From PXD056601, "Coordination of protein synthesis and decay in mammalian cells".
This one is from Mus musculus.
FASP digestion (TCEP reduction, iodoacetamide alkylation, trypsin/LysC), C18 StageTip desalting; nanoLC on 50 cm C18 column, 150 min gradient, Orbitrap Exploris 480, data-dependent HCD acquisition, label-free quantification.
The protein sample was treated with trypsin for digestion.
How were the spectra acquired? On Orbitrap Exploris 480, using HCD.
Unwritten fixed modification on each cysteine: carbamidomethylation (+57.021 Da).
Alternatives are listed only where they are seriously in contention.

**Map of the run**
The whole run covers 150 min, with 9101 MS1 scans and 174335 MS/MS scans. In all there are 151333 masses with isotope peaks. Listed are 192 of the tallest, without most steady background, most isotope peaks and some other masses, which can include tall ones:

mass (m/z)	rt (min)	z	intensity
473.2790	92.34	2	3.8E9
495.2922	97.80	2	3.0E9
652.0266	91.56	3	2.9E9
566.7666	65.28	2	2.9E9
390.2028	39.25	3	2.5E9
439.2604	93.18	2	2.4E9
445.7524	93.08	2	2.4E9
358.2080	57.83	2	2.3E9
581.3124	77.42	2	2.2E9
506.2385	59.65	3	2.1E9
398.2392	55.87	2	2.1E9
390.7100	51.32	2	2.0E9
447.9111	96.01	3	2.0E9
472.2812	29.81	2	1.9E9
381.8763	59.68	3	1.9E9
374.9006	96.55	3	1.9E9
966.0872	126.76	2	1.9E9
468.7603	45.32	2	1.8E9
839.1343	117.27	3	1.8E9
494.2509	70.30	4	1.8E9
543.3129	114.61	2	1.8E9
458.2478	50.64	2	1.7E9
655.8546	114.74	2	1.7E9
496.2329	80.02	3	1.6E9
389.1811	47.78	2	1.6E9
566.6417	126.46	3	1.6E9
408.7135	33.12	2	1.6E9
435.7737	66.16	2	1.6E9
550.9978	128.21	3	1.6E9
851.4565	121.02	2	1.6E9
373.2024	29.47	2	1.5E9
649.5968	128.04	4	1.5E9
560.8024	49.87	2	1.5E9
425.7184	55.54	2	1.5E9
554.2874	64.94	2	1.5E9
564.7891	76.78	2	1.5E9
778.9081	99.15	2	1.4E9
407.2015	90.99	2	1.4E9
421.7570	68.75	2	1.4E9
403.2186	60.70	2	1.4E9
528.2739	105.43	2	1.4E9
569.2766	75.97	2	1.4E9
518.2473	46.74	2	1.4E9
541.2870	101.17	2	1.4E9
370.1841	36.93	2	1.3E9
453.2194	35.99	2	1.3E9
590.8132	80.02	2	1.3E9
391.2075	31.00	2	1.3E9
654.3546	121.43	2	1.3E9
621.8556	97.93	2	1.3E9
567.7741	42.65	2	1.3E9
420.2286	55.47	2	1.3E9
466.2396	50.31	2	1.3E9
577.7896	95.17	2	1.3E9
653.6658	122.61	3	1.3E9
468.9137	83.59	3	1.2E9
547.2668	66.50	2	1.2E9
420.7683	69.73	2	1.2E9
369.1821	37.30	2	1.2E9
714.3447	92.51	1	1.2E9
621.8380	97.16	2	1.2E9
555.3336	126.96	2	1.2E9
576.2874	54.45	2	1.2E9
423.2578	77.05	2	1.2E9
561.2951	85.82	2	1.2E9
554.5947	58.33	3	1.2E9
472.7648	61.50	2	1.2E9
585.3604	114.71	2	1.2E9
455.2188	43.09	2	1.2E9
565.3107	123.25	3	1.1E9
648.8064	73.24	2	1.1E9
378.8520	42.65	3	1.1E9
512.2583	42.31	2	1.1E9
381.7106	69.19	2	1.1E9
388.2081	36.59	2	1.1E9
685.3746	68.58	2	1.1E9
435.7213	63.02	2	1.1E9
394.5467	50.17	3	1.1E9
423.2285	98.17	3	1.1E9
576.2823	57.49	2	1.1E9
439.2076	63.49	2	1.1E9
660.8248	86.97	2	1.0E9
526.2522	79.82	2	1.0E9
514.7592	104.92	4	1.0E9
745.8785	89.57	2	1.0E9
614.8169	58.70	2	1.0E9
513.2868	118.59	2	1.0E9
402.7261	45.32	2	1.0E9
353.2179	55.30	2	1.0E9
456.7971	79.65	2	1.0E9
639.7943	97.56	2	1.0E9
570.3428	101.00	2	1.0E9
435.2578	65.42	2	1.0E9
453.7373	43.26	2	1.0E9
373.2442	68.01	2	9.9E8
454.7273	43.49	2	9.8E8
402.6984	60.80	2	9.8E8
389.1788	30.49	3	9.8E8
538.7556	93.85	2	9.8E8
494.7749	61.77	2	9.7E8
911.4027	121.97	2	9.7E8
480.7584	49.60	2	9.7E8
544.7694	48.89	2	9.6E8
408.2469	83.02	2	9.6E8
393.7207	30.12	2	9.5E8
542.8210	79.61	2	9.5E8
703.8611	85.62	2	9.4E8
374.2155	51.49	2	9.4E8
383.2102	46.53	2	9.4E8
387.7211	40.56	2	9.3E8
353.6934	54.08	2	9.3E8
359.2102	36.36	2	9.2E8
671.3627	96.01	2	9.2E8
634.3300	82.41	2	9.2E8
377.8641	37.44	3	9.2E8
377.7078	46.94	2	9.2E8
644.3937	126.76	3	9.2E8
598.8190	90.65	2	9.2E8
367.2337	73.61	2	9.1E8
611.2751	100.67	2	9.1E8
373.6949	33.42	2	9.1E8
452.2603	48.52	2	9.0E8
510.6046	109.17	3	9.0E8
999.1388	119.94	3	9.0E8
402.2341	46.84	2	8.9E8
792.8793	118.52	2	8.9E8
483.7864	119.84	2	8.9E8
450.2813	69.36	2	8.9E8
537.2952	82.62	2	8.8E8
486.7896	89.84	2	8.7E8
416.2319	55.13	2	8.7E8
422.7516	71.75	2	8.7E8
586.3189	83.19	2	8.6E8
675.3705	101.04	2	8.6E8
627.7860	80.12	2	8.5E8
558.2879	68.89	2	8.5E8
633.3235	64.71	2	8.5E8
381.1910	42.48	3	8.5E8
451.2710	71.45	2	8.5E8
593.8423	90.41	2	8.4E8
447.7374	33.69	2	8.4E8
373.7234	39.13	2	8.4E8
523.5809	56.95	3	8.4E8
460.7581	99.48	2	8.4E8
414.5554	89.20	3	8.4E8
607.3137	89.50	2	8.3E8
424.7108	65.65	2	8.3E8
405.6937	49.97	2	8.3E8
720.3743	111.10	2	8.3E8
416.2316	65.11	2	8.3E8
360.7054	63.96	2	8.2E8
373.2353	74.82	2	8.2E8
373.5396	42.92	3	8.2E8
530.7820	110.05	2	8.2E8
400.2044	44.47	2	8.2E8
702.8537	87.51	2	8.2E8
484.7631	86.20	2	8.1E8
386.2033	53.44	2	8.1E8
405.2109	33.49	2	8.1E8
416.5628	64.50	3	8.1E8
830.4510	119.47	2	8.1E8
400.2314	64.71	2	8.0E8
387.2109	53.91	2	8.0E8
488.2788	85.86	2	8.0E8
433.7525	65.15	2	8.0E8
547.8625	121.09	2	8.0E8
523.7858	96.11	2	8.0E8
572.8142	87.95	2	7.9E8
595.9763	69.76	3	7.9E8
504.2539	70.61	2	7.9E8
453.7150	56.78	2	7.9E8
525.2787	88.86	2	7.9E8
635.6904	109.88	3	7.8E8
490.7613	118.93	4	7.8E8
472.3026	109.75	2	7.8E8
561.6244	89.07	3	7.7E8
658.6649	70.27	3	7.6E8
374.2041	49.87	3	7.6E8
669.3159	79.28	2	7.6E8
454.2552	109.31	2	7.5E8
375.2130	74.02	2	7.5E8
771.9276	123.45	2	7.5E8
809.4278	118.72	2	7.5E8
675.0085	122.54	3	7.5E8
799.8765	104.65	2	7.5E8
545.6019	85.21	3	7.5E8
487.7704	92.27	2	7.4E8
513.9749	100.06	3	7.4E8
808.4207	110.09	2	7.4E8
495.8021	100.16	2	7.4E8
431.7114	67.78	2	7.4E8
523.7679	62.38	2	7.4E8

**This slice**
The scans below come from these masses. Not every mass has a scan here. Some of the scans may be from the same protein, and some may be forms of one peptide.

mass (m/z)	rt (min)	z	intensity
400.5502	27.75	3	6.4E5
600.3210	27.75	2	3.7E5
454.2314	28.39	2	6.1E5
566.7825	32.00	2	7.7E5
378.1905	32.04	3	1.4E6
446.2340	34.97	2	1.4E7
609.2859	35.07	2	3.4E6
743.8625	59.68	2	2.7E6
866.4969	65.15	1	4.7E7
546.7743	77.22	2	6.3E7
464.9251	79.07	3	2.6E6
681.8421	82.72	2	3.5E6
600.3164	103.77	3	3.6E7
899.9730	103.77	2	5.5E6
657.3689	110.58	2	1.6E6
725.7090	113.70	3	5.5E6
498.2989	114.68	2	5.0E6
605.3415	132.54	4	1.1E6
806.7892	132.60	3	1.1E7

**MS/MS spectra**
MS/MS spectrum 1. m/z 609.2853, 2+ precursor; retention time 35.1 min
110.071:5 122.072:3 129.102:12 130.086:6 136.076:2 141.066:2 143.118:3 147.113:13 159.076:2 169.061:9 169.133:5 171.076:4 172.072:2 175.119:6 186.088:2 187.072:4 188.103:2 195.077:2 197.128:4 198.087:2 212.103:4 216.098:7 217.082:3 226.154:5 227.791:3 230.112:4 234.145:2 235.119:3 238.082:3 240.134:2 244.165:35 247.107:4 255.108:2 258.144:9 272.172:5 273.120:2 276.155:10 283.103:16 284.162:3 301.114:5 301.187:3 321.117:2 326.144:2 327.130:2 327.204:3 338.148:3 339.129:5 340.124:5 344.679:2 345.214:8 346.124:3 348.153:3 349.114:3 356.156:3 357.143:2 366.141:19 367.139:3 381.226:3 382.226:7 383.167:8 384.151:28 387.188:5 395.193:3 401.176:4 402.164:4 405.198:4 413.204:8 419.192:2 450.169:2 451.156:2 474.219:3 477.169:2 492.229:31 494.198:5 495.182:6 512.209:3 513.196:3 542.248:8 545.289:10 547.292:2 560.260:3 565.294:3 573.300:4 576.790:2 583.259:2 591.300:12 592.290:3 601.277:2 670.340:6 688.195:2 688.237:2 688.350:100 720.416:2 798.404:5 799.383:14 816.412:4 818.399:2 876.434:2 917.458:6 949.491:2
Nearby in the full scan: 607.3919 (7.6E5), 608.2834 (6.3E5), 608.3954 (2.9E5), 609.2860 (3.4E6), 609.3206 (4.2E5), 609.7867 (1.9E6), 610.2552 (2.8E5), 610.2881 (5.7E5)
Assigned peaks: y1+ at 147.11 | y2+ at 276.16 | y3+ at 405.20 | y4+ at 492.23 | y5+ at 591.30 | y6+ at 688.35 | y6++ at 344.68 | y7+ at 816.41 | y8+ at 917.46 | b2+ at 187.07 | b3+ at 301.11 | b4+ at 402.16 | y1-H2O+ at 129.10 | y1-NH3+ at 130.09 | y2-H2O+ at 258.14 | y3-H2O+ at 387.19 | y4-H2O+ at 474.22 | y6-H2O+ at 670.34 | y7-H2O+ at 798.40 | y7-NH3+ at 799.38 | b2-H2O+ at 169.06 | b3-H2O+ at 283.10 | b4-H2O+ at 384.15 | b5-H2O+ at 512.21 | b5-NH3+ at 513.20 | a2+ at 159.08 | a3+ at 273.12 | int PV-CO at 169.13 | int GN at 172.07 | int NT-CO at 188.10 | int PV at 197.13 | int NT-H2O at 198.09 | int TQ-H2O at 212.10 | int NT at 216.10 | int SE at 217.08 | int TQ at 230.11 | int PVS at 284.16 | int SEE at 346.12 | int GNTQ at 401.18 | int PVSE at 413.20 | int PVSEE at 542.25
Best hit: EGNTQPVSEEK
Confidence in the match: 99%
Protein: ATPase family gene 2 protein homolog A (Afg2a, Q3UMC0)

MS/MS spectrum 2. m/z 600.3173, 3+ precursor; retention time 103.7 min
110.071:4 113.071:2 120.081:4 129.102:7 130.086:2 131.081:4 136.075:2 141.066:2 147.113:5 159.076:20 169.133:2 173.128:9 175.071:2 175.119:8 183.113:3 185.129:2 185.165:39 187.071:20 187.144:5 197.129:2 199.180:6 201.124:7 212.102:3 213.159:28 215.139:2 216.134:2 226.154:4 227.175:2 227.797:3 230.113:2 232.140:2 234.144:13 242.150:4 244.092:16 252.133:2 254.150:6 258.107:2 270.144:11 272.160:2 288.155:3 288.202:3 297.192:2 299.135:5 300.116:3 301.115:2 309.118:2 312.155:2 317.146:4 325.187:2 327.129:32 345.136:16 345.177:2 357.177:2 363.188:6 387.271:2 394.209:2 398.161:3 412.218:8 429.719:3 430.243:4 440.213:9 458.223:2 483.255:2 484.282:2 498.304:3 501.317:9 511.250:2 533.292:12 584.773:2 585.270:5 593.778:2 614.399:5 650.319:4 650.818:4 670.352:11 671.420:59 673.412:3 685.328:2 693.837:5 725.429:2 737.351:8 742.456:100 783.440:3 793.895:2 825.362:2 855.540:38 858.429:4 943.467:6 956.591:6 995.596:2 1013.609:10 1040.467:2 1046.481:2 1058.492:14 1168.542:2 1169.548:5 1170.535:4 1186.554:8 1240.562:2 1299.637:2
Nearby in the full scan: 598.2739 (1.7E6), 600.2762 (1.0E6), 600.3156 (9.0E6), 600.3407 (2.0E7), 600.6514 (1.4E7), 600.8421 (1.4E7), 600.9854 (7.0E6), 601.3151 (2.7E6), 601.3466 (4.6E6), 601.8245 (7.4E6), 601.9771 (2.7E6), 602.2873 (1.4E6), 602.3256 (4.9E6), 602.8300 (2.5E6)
Assigned peaks: y1+ at 147.11 | y2+ at 234.14 | y3+ at 363.19 | y5+ at 533.29 | y6+ at 670.35 | y7+ at 783.44 | y8+ at 943.47 | y9+ at 1058.49 | y10+ at 1186.55 | y10++ at 593.78 | y11+ at 1299.64 | y11++ at 650.32 | y12++ at 693.84 | y13++ at 737.35 | y14++ at 793.90 | b2+ at 213.16 | y1-H2O+ at 129.10 | y1-NH3+ at 130.09 | y2-H2O+ at 216.13 | y3-H2O+ at 345.18 | y10-H2O+ at 1168.54 | y10-H2O++ at 584.77 | y10-NH3++ at 585.27 | y12-NH3++ at 685.33 | a2+ at 185.17 | int ISS-H2O at 270.14 | int ISS at 288.16 | int LQD at 357.18 | immonium H at 110.07 | y11++ isotope at 650.82
Best hit: VLISSLQDCLHGIESK
Confidence in the match: 99%
Protein: Cleavage and polyadenylation specificity factor subunit 6 (Cpsf6, Q6NVF9)

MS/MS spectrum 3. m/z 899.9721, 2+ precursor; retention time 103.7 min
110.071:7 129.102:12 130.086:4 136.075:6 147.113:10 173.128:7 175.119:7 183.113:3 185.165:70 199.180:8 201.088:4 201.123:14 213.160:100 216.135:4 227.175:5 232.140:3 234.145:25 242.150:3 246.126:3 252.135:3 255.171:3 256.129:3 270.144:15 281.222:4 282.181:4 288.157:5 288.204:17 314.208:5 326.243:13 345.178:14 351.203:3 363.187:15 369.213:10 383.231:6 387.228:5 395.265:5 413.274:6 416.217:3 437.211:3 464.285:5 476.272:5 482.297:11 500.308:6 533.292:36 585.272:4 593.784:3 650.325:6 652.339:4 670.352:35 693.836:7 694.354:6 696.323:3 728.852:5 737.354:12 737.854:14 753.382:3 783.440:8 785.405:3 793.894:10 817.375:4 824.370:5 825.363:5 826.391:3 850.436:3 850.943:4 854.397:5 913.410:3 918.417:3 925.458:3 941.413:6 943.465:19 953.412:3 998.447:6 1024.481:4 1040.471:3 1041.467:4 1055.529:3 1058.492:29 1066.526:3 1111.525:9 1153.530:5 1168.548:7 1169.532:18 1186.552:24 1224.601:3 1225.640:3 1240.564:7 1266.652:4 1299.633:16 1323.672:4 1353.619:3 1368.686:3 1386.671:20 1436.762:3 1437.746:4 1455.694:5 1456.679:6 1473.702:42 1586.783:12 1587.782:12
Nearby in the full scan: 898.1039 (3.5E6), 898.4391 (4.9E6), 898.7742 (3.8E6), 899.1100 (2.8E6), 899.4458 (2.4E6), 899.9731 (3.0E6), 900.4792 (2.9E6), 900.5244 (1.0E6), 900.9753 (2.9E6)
Same neutral mass as scan 2, in a different charge state and at about the same time. Shared peaks include that scan's y9+, y10+, y10++, y11+, y11++, y12++, y13++ and y14++.
Assigned peaks: y1+ at 147.11 | y2+ at 234.15 | y3+ at 363.19 | y4+ at 476.27 | y5+ at 533.29 | y6+ at 670.35 | y7+ at 783.44 | y8+ at 943.47 | y9+ at 1058.49 | y10+ at 1186.55 | y10++ at 593.78 | y11+ at 1299.63 | y11++ at 650.33 | y12+ at 1386.67 | y12++ at 693.84 | y13+ at 1473.70 | y13++ at 737.35 | y14+ at 1586.78 | y14++ at 793.89 | y15++ at 850.44 | b2+ at 213.16 | b3+ at 326.24 | b4+ at 413.27 | b5+ at 500.31 | b11+ at 1266.65 | b12+ at 1323.67 | b13+ at 1436.76 | y1-H2O+ at 129.10 | y1-NH3+ at 130.09 | y2-H2O+ at 216.14 | y3-H2O+ at 345.18 | y6-H2O+ at 652.34 | y8-H2O+ at 925.46 | y9-NH3+ at 1041.47 | y10-H2O+ at 1168.55 | y10-NH3+ at 1169.53 | y10-NH3++ at 585.27 | y13-H2O+ at 1455.69 | y13-NH3+ at 1456.68 | b4-H2O+ at 395.27 | b5-H2O+ at 482.30 | a2+ at 185.17 | int IS-CO at 173.13 | int IS-H2O at 183.11 | int LI-CO at 199.18 | int IS at 201.12 | int LI at 227.18 | int LQ at 242.15 | int ISS-H2O at 270.14 | int ISS at 288.16 | int LIS at 314.21 | int HGIE at 437.21 | immonium H at 110.07 | y13++ isotope at 737.85 | y15++ isotope at 850.94 | y14+ isotope at 1587.78
Best hit: VLISSLQDCLHGIESK
Confidence in the match: 99%
Protein: Cleavage and polyadenylation specificity factor subunit 6 (Cpsf6, Q6NVF9)

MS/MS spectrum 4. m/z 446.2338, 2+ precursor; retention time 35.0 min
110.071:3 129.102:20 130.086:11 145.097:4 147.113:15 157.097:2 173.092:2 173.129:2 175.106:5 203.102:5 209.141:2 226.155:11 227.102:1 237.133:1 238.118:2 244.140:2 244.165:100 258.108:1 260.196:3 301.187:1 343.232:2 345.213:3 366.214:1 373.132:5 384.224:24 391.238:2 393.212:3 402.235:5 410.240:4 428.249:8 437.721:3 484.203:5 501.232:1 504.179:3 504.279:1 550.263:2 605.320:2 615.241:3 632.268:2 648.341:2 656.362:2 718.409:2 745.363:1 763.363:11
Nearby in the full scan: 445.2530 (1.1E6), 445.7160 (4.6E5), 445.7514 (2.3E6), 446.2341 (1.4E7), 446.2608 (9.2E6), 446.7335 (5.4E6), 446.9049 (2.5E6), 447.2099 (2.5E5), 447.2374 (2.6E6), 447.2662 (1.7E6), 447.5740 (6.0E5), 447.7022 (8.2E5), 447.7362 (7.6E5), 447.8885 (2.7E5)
Assigned peaks: y1+ at 147.11 | y2+ at 260.20 | y3+ at 391.24 | y5+ at 648.34 | y6+ at 763.36 | b4+ at 501.23 | b5+ at 632.27 | b6+ at 745.36 | y1-H2O+ at 129.10 | y1-NH3+ at 130.09 | b2-NH3+ at 227.10 | b4-NH3+ at 484.20 | b5-NH3+ at 615.24 | precursor-NH3++ at 437.72 | int DEQM at 504.18
Best hit: KDEQMLK
Confidence in the match: 99%
Protein: Importin subunit alpha-1 (Kpna2, P52293)

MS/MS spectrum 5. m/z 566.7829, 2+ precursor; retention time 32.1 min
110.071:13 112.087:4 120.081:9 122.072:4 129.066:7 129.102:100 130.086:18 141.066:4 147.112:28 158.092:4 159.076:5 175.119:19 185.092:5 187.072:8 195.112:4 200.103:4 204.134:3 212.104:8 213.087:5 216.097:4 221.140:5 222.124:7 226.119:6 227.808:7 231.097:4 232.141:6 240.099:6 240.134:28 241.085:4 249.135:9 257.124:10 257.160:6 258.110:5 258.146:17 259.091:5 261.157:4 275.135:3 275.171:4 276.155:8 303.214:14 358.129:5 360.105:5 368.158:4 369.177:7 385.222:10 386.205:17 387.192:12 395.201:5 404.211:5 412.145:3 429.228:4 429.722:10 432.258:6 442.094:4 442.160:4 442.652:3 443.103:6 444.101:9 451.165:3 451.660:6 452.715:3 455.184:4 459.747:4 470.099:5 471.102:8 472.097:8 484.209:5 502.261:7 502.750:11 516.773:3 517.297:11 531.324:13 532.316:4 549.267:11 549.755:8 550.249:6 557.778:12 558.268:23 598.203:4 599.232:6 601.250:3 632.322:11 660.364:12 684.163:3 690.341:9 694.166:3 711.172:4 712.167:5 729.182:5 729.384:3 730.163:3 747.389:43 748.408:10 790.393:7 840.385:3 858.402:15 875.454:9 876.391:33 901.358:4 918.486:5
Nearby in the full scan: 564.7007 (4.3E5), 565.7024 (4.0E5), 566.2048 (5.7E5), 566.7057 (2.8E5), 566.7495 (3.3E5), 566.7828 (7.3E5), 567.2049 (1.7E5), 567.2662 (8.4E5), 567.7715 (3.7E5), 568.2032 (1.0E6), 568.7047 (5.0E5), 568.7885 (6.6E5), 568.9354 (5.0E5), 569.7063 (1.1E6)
Assigned peaks: y1+ at 175.12 | y2+ at 303.21 | y3+ at 432.26 | y4+ at 531.32 | y5+ at 660.36 | y6+ at 747.39 | y7+ at 875.45 | y9++ at 502.26 | b2+ at 187.07 | b3+ at 258.11 | y1-NH3+ at 158.09 | y6-H2O+ at 729.38 | y7-H2O++ at 429.23 | y7-NH3++ at 429.72 | b3-H2O+ at 240.10 | b4-H2O+ at 368.16 | b5-H2O+ at 455.18 | a2+ at 159.08 | precursor-H2O++ at 557.78 | precursor-NH3++ at 558.27 | int GAQ at 257.12 | immonium R-NH3 at 112.09
Best hit: EGAQSEVEKR
Confidence in the match: 99%
Protein: ATPase family gene 2 protein homolog A (Afg2a, Q3UMC0)

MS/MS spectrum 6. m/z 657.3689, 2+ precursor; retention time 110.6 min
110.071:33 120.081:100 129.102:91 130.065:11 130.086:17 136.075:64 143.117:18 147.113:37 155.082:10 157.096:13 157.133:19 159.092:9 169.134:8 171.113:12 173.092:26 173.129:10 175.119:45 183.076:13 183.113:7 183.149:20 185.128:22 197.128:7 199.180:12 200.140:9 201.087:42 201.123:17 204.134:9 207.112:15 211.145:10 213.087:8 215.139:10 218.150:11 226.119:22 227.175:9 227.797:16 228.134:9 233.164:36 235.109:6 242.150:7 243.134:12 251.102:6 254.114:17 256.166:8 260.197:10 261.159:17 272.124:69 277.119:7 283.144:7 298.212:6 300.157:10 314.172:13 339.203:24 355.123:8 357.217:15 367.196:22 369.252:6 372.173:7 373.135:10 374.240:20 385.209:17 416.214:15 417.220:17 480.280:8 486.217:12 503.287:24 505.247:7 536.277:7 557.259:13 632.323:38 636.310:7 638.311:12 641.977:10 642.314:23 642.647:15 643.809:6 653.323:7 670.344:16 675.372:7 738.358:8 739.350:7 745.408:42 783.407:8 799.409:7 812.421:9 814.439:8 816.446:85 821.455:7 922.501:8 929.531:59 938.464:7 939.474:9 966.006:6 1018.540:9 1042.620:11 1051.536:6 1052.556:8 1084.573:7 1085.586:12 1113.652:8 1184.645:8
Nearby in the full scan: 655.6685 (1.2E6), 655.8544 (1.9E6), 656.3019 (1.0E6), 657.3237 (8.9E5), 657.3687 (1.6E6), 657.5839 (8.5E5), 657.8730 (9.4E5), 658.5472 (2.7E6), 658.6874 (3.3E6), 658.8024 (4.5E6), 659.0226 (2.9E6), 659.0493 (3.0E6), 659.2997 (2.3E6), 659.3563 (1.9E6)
Assigned peaks: y1+ at 147.11 | y2+ at 260.20 | y3+ at 374.24 | y4+ at 503.29 | y5+ at 632.32 | y6+ at 745.41 | y7+ at 816.45 | y8+ at 929.53 | y9+ at 1042.62 | y10+ at 1113.65 | b2+ at 201.09 | b3+ at 272.12 | b4+ at 385.21 | y1-H2O+ at 129.10 | y1-NH3+ at 130.09 | y3-NH3+ at 357.22 | b2-H2O+ at 183.08 | b3-H2O+ at 254.11 | b4-H2O+ at 367.20 | b5-H2O+ at 480.28 | a2+ at 173.09 | int AAL at 256.17 | int ALL at 298.21 | int ALE at 314.17 | int EEN-H2O at 355.12 | int AALL at 369.25 | int LEE at 372.17 | int EEN at 373.14 | int LEEN at 486.22
Best hit: EAALLALEENIK
Confidence in the match: 99%
Protein: ATPase family gene 2 protein homolog A (Afg2a, Q3UMC0)

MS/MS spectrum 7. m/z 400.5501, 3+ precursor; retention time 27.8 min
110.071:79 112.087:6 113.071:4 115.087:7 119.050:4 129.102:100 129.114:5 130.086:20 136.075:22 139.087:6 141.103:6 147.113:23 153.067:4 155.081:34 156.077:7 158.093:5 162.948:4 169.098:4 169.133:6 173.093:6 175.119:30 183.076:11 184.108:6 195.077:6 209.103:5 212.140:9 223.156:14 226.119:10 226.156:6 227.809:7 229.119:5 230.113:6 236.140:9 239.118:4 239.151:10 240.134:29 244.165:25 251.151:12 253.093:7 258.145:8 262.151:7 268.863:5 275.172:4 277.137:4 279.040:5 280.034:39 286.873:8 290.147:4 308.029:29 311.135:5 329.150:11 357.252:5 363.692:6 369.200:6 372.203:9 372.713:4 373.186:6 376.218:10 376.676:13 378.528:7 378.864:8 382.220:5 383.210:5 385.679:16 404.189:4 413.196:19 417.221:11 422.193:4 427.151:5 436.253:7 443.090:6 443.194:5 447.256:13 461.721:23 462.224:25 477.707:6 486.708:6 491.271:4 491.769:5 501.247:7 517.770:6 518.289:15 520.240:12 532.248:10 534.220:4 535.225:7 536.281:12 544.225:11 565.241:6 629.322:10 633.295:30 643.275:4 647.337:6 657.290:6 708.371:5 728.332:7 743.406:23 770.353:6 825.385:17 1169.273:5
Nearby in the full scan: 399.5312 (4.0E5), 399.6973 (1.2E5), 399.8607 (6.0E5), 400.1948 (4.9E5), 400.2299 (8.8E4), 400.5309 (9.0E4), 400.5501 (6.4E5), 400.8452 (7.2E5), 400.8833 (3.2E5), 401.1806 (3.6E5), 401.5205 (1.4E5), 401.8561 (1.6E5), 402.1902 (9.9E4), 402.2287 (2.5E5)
Assigned peaks: y1+ at 147.11 | y2+ at 275.17 | y3+ at 376.22 | y4+ at 447.26 | y5+ at 518.29 | y7+ at 743.41 | y7++ at 372.20 | y8++ at 436.25 | b3+ at 329.15 | y1-H2O+ at 129.10 | y1-NH3+ at 130.09 | y2-NH3+ at 258.15 | y6-NH3+ at 629.32 | y7-NH3++ at 363.69 | y9-H2O++ at 491.27 | y9-NH3++ at 491.77 | b2-H2O+ at 183.08 | b3-H2O+ at 311.14 | b5-H2O+ at 536.28 | a2+ at 173.09
Best hit: EAQKPQAATQK
Confidence in the match: 99%
Protein: SURP and G-patch domain-containing protein 1 (Sugp1, Q8CH02)

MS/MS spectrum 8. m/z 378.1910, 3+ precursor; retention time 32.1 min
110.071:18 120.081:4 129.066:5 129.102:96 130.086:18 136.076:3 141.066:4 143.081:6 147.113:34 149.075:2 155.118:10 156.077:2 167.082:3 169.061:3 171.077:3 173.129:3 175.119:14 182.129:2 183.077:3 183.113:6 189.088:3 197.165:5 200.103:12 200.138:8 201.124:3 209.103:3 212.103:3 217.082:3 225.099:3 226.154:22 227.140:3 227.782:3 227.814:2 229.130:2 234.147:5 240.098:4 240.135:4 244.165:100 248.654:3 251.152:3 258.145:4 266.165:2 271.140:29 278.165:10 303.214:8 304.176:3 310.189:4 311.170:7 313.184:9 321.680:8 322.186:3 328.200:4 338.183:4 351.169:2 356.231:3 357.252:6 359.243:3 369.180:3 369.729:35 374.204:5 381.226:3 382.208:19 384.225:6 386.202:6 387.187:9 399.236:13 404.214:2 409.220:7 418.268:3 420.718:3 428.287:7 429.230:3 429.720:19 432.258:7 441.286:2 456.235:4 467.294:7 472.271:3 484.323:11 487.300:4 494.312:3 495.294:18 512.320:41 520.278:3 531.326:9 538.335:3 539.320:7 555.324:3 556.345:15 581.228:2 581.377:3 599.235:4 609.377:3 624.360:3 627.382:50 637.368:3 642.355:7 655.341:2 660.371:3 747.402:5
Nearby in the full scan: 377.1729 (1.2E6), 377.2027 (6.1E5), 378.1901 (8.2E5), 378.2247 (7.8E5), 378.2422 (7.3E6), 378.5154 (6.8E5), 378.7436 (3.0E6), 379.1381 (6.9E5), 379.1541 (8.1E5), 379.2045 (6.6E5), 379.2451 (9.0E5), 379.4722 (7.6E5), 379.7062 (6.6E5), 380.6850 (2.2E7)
The same neutral mass as scan 5, in a different charge state and at about the same time. The peaks in common include that scan's y1+, y2+, y3+, y4+, y5+ and y6+.
Assigned peaks: y1+ at 175.12 | y2+ at 303.21 | y3+ at 432.26 | y4+ at 531.33 | y4++ at 266.17 | y5+ at 660.37 | y6+ at 747.40 | y6++ at 374.20 | y5-H2O+ at 642.36 | y5-H2O++ at 321.68 | y7-H2O++ at 429.23 | y7-NH3++ at 429.72 | b2-H2O+ at 169.06 | b3-H2O+ at 240.10
Best hit: EGAQSEVEKR
Confidence in the match: 90%
Protein: ATPase family gene 2 protein homolog A (Afg2a, Q3UMC0)
Probably mixed in: KAQALPK (2+, m/z 378.24): y1+ at 147.11 | b2+ at 200.14 | y2+ at 244.17 | b3+ at 328.20 | y3+ at 357.25 | b4+ at 399.24 | y4+ at 428.29 | b5+ at 512.32 | y5+ at 556.35 | b6+ at 609.38 | y6+ at 627.38

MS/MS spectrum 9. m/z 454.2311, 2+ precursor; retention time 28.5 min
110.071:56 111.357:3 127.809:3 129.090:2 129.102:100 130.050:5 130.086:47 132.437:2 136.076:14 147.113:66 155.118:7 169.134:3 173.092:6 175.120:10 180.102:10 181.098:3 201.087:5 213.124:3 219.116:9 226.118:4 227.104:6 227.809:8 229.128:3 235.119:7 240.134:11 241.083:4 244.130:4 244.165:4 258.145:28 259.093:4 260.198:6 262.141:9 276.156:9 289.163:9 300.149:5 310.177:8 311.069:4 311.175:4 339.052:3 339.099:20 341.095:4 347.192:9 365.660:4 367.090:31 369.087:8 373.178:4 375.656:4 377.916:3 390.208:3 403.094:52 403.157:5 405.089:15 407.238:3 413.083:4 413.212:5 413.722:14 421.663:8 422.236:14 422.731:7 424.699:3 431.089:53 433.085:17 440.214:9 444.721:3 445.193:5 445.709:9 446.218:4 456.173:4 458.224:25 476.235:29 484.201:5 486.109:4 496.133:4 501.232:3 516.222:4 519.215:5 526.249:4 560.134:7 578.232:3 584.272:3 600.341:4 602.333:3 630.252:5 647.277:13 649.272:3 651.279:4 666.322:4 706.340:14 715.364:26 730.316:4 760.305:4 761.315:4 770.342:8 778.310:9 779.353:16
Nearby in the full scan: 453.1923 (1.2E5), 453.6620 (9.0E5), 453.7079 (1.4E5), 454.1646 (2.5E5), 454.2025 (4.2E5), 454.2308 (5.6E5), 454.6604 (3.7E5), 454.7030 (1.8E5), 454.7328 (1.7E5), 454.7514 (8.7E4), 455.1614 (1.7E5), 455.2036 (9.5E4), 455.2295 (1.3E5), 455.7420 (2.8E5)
Against scan 4, the neutral mass is about 15.99 Da heavier. The peaks in common include that scan's b4+, y1+ and y2+. Shifted by that mass: scan 4's y3+ to 407.24, y6+ to 779.35.
Assigned peaks: y1+ at 147.11 | y2+ at 260.20 | y3+ at 407.24 | y6+ at 779.35 | b2+ at 244.13 | b3+ at 373.18 | b4+ at 501.23 | y1-H2O+ at 129.10 | y1-NH3+ at 130.09 | y3-NH3+ at 390.21 | y5-CH4SO+ at 600.34 | y6-CH4SO+ at 715.36 | b2-H2O+ at 226.12 | b2-NH3+ at 227.10 | b4-NH3+ at 484.20 | b5-CH4SO+ at 584.27 | b5-H2O+ at 630.25 | precursor-CH4SO++ at 422.24 | precursor-NH3++ at 445.71
Best hit: KDEQM[+15.9949]LK
Confidence in the match: 99%
Protein: Importin subunit alpha-1 (Kpna2, P52293)

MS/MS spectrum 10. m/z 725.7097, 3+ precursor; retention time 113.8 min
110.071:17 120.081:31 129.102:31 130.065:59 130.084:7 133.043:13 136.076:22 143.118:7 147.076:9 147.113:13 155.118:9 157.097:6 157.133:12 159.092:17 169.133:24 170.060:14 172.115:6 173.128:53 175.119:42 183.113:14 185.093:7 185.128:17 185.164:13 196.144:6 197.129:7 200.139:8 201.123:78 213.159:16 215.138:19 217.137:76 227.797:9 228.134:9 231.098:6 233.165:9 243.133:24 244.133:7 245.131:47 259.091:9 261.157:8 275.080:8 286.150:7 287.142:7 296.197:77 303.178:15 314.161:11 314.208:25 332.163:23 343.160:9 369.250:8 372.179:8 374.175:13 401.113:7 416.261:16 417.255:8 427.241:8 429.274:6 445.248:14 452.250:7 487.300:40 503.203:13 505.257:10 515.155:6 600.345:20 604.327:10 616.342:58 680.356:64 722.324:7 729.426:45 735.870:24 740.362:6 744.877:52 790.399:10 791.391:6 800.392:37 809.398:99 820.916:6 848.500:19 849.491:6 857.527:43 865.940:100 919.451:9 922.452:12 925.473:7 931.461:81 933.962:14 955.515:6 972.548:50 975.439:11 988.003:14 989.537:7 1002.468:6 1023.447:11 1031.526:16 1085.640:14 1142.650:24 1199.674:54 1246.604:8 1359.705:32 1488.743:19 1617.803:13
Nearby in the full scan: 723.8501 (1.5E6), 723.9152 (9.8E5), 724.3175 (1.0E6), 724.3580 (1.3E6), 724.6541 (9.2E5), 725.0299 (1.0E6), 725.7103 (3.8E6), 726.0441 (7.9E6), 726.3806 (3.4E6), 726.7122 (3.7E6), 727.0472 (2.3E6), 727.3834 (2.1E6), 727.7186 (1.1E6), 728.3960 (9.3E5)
Assigned peaks: y1+ at 175.12 | y2+ at 303.18 | y3+ at 416.26 | y4+ at 487.30 | y5+ at 616.34 | y6+ at 729.43 | y7+ at 857.53 | y8+ at 972.55 | y9+ at 1085.64 | y10+ at 1142.65 | y11+ at 1199.67 | y11++ at 600.35 | y12+ at 1359.71 | y12++ at 680.36 | y13+ at 1488.74 | y13++ at 744.88 | y14+ at 1617.80 | y14++ at 809.40 | y15++ at 865.94 | y16++ at 931.46 | y17++ at 988.00 | y18++ at 1031.53 | b2+ at 201.12 | b3+ at 314.21 | b4+ at 445.25 | y2-NH3+ at 286.15 | y8-NH3+ at 955.52 | y13-H2O++ at 735.87 | y14-H2O++ at 800.39 | y16-H2O++ at 922.45 | b2-H2O+ at 183.11 | b3-H2O+ at 296.20 | b4-H2O+ at 427.24 | a2+ at 173.13 | a4+ at 417.26 | int AL-CO at 157.13 | int AL at 185.13 | int IE-CO at 215.14 | int IM-CO at 217.14 | int GGL at 228.13 | int EE-CO at 231.10 | int IE at 243.13 | int IM at 245.13 | int EE at 259.09 | int CGG at 275.08 | int SIM at 332.16 | int GGLD at 343.16 | int IEE at 372.18 | int MIE at 374.18 | immonium C(cam) at 133.04
Best hit: LSIMIEECGGLDKIEALQR
Confidence in the match: 99%
Protein: Importin subunit alpha-1 (Kpna2, P52293)

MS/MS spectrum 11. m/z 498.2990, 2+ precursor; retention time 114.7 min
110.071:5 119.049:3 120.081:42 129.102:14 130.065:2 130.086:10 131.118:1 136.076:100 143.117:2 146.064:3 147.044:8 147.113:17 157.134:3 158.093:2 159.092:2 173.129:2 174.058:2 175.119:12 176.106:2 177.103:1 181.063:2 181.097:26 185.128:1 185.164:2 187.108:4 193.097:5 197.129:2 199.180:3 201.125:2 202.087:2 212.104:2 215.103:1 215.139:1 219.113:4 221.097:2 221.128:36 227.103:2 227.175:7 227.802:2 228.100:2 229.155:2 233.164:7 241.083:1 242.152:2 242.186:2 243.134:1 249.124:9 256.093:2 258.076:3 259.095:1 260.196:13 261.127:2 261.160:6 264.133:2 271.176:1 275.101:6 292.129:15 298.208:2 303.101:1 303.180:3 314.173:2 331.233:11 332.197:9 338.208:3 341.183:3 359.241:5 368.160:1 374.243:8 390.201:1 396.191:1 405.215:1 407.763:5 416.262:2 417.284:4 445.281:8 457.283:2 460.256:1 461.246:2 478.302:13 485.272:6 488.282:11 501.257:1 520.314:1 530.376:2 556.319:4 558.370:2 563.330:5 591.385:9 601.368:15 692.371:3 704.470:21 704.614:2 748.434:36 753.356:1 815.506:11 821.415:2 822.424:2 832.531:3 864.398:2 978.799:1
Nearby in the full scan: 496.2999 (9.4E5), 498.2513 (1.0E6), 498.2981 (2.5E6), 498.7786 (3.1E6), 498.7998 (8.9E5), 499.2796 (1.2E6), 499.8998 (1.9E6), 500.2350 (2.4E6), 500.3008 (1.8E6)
Assigned peaks: y1+ at 147.11 | y2+ at 260.20 | y3+ at 331.23 | y4+ at 478.30 | y5+ at 591.39 | y6+ at 704.47 | y7+ at 832.53 | b2+ at 292.13 | b3+ at 405.22 | y1-H2O+ at 129.10 | y1-NH3+ at 130.09 | y2-H2O+ at 242.19 | y7-NH3+ at 815.51 | b2-NH3+ at 275.10 | a2+ at 264.13 | int AL-CO at 157.13 | int AL at 185.13 | int LL-CO at 199.18 | int FA at 219.11 | int LL at 227.18 | int LF-CO at 233.16 | int QL at 242.15 | int LF at 261.16 | int LFA at 332.20 | int LLF at 374.24 | int LLFA at 445.28 | immonium F at 120.08 | immonium Y at 136.08
Best hit: YQLLFALK
Confidence in the match: 99%
Protein: Tudor-interacting repair regulator protein (Nudt16l1, Q8VHN8)

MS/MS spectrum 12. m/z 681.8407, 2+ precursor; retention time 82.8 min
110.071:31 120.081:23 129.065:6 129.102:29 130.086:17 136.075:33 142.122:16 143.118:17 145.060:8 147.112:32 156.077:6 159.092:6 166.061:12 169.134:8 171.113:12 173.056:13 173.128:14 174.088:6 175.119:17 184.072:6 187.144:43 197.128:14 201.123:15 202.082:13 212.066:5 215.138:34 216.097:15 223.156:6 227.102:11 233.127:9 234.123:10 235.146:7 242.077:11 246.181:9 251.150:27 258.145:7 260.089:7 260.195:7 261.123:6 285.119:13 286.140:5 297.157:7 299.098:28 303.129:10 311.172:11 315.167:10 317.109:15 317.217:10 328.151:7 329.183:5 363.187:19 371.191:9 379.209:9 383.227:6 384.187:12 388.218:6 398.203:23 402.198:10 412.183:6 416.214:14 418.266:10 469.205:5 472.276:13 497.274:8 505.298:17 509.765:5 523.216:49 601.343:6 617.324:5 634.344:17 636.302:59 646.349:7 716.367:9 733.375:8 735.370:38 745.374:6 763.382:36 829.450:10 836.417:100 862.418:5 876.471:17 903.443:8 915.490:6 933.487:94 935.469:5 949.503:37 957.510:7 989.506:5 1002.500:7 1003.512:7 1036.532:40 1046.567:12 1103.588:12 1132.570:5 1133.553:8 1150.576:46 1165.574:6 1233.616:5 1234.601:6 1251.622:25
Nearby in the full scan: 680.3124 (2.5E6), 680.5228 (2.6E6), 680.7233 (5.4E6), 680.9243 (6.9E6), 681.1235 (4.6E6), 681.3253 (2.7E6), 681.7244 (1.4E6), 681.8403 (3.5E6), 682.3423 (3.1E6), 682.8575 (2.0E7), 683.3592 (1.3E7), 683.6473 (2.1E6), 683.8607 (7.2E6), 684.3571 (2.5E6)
Assigned peaks: y1+ at 147.11 | y2+ at 260.20 | y3+ at 317.22 | y4+ at 418.27 | y5+ at 505.30 | y6+ at 634.34 | y7+ at 763.38 | y8+ at 876.47 | y9+ at 933.49 | y10+ at 1046.57 | y11+ at 1103.59 | b2+ at 173.06 | b3+ at 260.09 | b4+ at 317.11 | y1-H2O+ at 129.10 | y1-NH3+ at 130.09 | y7-H2O+ at 745.37 | b3-H2O+ at 242.08 | b4-H2O+ at 299.10 | b5-H2O+ at 412.18 | b6-H2O+ at 469.21 | a2+ at 145.06 | int GSG-H2O at 184.07 | int GSG at 202.08 | int SGL at 258.15 | int GSGL at 315.17
Best hit: DGSGLGLEESTGLK
Confidence in the match: 99%
Protein: ATPase family gene 2 protein homolog A (Afg2a, Q3UMC0)

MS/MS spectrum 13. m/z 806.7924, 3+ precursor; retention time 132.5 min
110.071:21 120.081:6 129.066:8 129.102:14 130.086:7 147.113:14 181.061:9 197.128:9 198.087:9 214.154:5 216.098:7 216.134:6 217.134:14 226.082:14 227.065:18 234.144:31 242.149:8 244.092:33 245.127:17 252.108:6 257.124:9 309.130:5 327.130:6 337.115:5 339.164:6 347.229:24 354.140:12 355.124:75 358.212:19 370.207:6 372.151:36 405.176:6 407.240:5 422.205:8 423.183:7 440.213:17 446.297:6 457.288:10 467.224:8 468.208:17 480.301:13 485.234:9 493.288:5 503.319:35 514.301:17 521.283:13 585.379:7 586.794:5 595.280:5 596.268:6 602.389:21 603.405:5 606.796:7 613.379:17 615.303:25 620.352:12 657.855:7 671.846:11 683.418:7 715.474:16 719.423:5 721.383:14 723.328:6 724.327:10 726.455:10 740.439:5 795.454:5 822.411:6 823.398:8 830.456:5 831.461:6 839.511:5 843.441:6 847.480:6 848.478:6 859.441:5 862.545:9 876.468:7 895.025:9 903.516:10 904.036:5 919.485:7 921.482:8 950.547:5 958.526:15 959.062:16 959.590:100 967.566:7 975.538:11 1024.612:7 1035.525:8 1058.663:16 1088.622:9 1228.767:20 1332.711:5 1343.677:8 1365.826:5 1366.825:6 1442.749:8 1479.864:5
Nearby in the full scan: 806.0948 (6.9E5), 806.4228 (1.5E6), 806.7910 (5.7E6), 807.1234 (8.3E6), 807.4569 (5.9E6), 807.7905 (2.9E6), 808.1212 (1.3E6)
Assigned peaks: y1+ at 147.11 | y2+ at 234.14 | y3+ at 347.23 | y4+ at 446.30 | y5+ at 503.32 | y6+ at 602.39 | y7+ at 715.47 | y8+ at 862.55 | y9+ at 959.59 | y9++ at 480.30 | y10+ at 1058.66 | y12+ at 1228.77 | y13+ at 1365.83 | y13++ at 683.42 | y14+ at 1479.86 | y14++ at 740.44 | y16++ at 839.51 | y18++ at 967.57 | b2+ at 244.09 | b3+ at 372.15 | b4+ at 485.23 | b17++ at 958.53 | y1-H2O+ at 129.10 | y1-NH3+ at 130.09 | y2-H2O+ at 216.13 | y17-NH3++ at 895.03 | y18-NH3++ at 959.06 | b2-H2O+ at 226.08 | b2-NH3+ at 227.07 | b3-H2O+ at 354.14 | b3-NH3+ at 355.12 | b4-H2O+ at 467.22 | b4-NH3+ at 468.21 | b5-H2O+ at 595.28 | b5-NH3+ at 596.27 | b6-NH3+ at 724.33 | b7-H2O+ at 822.41 | b7-NH3+ at 823.40 | b8-H2O+ at 921.48 | b9-H2O+ at 1035.53 | b10-H2O++ at 586.79 | b11-H2O++ at 615.30 | b12-NH3+ at 1343.68 | b12-H2O++ at 671.85 | b13-NH3+ at 1442.75 | b13-H2O++ at 721.38 | b15-H2O++ at 843.44 | a2+ at 216.10 | int VP at 197.13 | int QI-CO at 214.15 | int PF-CO at 217.13 | int QI at 242.15 | int PF at 245.13 | int NH at 252.11 | int QQ at 257.12 | int NHG at 309.13 | int PFL at 358.21 | int QIQ at 370.21 | int HGLV at 407.24 | int PFLVG at 514.30 | immonium H at 110.07 | immonium F at 120.08 | y13+ isotope at 1366.83
Best hit: QDQIQQVVNHGLVPFLVGVLSK
Confidence in the match: 90%
Protein: Importin subunit alpha-1 (Kpna2, P52293)

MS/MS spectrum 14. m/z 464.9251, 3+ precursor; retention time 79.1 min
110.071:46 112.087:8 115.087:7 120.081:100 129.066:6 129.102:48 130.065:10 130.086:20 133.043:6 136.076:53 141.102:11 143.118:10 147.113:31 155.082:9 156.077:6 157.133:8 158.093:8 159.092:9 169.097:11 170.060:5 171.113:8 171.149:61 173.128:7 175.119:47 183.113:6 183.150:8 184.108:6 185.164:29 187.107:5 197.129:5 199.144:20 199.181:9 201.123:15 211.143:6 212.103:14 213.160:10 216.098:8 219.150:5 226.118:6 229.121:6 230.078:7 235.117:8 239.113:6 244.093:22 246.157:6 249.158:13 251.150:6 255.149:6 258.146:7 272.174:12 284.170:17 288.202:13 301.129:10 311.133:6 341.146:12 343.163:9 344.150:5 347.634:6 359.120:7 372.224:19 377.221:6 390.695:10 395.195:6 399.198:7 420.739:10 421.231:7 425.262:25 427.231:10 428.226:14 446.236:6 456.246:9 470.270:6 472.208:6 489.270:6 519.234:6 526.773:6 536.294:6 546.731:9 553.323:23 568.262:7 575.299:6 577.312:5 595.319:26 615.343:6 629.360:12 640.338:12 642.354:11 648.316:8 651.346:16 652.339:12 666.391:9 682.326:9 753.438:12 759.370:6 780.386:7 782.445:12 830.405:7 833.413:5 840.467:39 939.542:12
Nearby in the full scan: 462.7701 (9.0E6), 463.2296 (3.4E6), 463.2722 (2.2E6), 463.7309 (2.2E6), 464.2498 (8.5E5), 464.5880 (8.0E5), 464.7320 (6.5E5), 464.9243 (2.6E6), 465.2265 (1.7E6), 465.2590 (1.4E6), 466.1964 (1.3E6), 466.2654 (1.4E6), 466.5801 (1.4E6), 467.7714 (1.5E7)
Assigned peaks: y1+ at 175.12 | y2+ at 288.20 | y3+ at 425.26 | y4+ at 553.32 | y5+ at 666.39 | y6+ at 753.44 | y6++ at 377.22 | y7+ at 840.47 | y7++ at 420.74 | y8+ at 939.54 | y8++ at 470.27 | y11+++ at 427.23 | b2+ at 211.14 | b6+ at 640.34 | y1-NH3+ at 158.09 | y4-NH3+ at 536.29 | a2+ at 183.15 | int PNE at 341.15 | int NEV at 343.16 | immonium H at 110.07 | immonium R-NH3 at 112.09
Best hit: LPNEVSSLQHLR
Confidence in the match: 99%
Protein: Leucine-rich repeat-containing protein 20 (Lrrc20, Q8CI70)

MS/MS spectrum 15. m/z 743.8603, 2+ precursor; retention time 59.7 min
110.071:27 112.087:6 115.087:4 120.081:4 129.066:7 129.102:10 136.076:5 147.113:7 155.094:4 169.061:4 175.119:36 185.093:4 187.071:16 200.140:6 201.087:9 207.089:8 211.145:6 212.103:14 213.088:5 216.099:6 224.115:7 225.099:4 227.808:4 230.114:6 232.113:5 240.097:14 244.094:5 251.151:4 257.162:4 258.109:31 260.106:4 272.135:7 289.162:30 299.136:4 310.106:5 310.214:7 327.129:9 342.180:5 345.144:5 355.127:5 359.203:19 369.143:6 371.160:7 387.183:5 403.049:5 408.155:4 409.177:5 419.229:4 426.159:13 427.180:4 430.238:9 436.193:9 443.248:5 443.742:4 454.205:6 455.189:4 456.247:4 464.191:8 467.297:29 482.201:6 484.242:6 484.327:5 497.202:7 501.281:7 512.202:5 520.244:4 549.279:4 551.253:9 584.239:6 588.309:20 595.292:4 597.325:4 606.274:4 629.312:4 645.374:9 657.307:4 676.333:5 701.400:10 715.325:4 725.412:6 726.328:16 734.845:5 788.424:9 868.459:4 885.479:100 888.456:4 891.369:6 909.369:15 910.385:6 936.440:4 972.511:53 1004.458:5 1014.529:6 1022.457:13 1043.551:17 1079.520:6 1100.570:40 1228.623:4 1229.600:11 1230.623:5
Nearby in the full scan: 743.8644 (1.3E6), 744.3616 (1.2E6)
Assigned peaks: y1+ at 175.12 | y3+ at 359.20 | y4+ at 430.24 | y5+ at 501.28 | y6+ at 588.31 | y7+ at 701.40 | y8+ at 788.42 | y9+ at 885.48 | y9++ at 443.25 | y10+ at 972.51 | y11+ at 1043.55 | y12+ at 1100.57 | y13+ at 1229.60 | b2+ at 187.07 | b3+ at 258.11 | y3-NH3+ at 342.18 | y9-NH3+ at 868.46 | b2-H2O+ at 169.06 | b3-H2O+ at 240.10 | b4-H2O+ at 369.14 | b5-H2O+ at 426.16 | b6-H2O+ at 497.20 | a3+ at 230.11 | int GA at 129.07 | int SP at 185.09 | int AE at 201.09 | int GAS at 216.10 | int PSLSA at 456.25 | immonium R-NH3 at 112.09
Best hit: EGAEGASPSLSAAPSR
Confidence in the match: 99%
Protein: ATPase family gene 2 protein homolog A (Afg2a, Q3UMC0)

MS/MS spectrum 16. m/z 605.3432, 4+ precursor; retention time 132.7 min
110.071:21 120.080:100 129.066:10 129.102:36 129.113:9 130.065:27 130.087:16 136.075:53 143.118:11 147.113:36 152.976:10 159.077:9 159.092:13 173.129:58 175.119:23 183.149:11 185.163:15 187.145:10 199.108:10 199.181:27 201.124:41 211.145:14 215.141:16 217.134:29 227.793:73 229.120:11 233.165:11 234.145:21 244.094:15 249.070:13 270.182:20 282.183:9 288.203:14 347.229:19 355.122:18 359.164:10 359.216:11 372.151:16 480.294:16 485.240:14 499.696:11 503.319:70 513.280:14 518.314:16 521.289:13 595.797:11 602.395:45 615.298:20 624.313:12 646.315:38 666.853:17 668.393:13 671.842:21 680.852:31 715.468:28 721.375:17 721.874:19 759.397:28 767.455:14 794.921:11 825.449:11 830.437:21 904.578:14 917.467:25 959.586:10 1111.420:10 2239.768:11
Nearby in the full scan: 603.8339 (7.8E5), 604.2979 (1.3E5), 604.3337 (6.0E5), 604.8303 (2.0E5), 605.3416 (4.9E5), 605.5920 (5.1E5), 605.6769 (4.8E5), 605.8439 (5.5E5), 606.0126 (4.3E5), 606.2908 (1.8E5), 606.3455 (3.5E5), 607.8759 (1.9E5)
Same neutral mass as scan 13, in a different charge state and at about the same time. Recurring here: that scan's y1+, y2+, y3+, y5+, y6+, y7+, y9+ and y9++.
Assigned peaks: y1+ at 147.11 | y2+ at 234.15 | y3+ at 347.23 | y5+ at 503.32 | y6+ at 602.40 | y7+ at 715.47 | y9+ at 959.59 | y9++ at 480.29 | b2+ at 244.09 | b3+ at 372.15 | b4+ at 485.24 | b10++ at 595.80 | b11++ at 624.31 | b12++ at 680.85 | y1-H2O+ at 129.10 | y1-NH3+ at 130.09 | y4-NH3++ at 215.14 | b3-NH3+ at 355.12 | b11-H2O++ at 615.30 | b12-H2O++ at 671.84 | b13-H2O++ at 721.38 | b13-NH3++ at 721.87 | int LS-CO at 173.13 | int LS at 201.12 | int GLV at 270.18 | immonium H at 110.07 | immonium F at 120.08
Best hit: QDQIQQVVNHGLVPFLVGVLSK
Confidence in the match: 99%
Protein: Importin subunit alpha-1 (Kpna2, P52293)

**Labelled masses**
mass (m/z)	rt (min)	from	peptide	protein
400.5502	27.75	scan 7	EAQKPQAATQK	Sugp1
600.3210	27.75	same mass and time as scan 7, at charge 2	EAQKPQAATQK	Sugp1
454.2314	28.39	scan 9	KDEQM[+15.9949]LK	Kpna2
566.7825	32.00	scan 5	EGAQSEVEKR	Afg2a
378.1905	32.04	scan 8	EGAQSEVEKR	Afg2a
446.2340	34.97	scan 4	KDEQMLK	Kpna2
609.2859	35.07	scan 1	EGNTQPVSEEK	Afg2a
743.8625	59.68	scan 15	EGAEGASPSLSAAPSR	Afg2a
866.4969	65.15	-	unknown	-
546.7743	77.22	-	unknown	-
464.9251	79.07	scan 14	LPNEVSSLQHLR	Lrrc20
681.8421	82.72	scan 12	DGSGLGLEESTGLK	Afg2a
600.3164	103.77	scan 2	VLISSLQDCLHGIESK	Cpsf6
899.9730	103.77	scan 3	VLISSLQDCLHGIESK	Cpsf6
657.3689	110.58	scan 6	EAALLALEENIK	Afg2a
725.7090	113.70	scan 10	LSIMIEECGGLDKIEALQR	Kpna2
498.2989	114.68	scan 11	YQLLFALK	Nudt16l1
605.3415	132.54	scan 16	QDQIQQVVNHGLVPFLVGVLSK	Kpna2
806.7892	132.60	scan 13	QDQIQQVVNHGLVPFLVGVLSK	Kpna2

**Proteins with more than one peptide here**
- Scans 1, 5, 6, 8, 12 and 15: 5 peptides of ATPase family gene 2 protein homolog A (Afg2a, Q3UMC0). These scans cover residues 12-27, 276-289, 297-307, 463-472 and 842-853 of its 893 residues.
- Scans 4, 9, 10, 13 and 16: 3 peptides of Importin subunit alpha-1 (Kpna2, P52293). These scans cover residues 43-49, 367-388 and 460-478 of its 529 residues.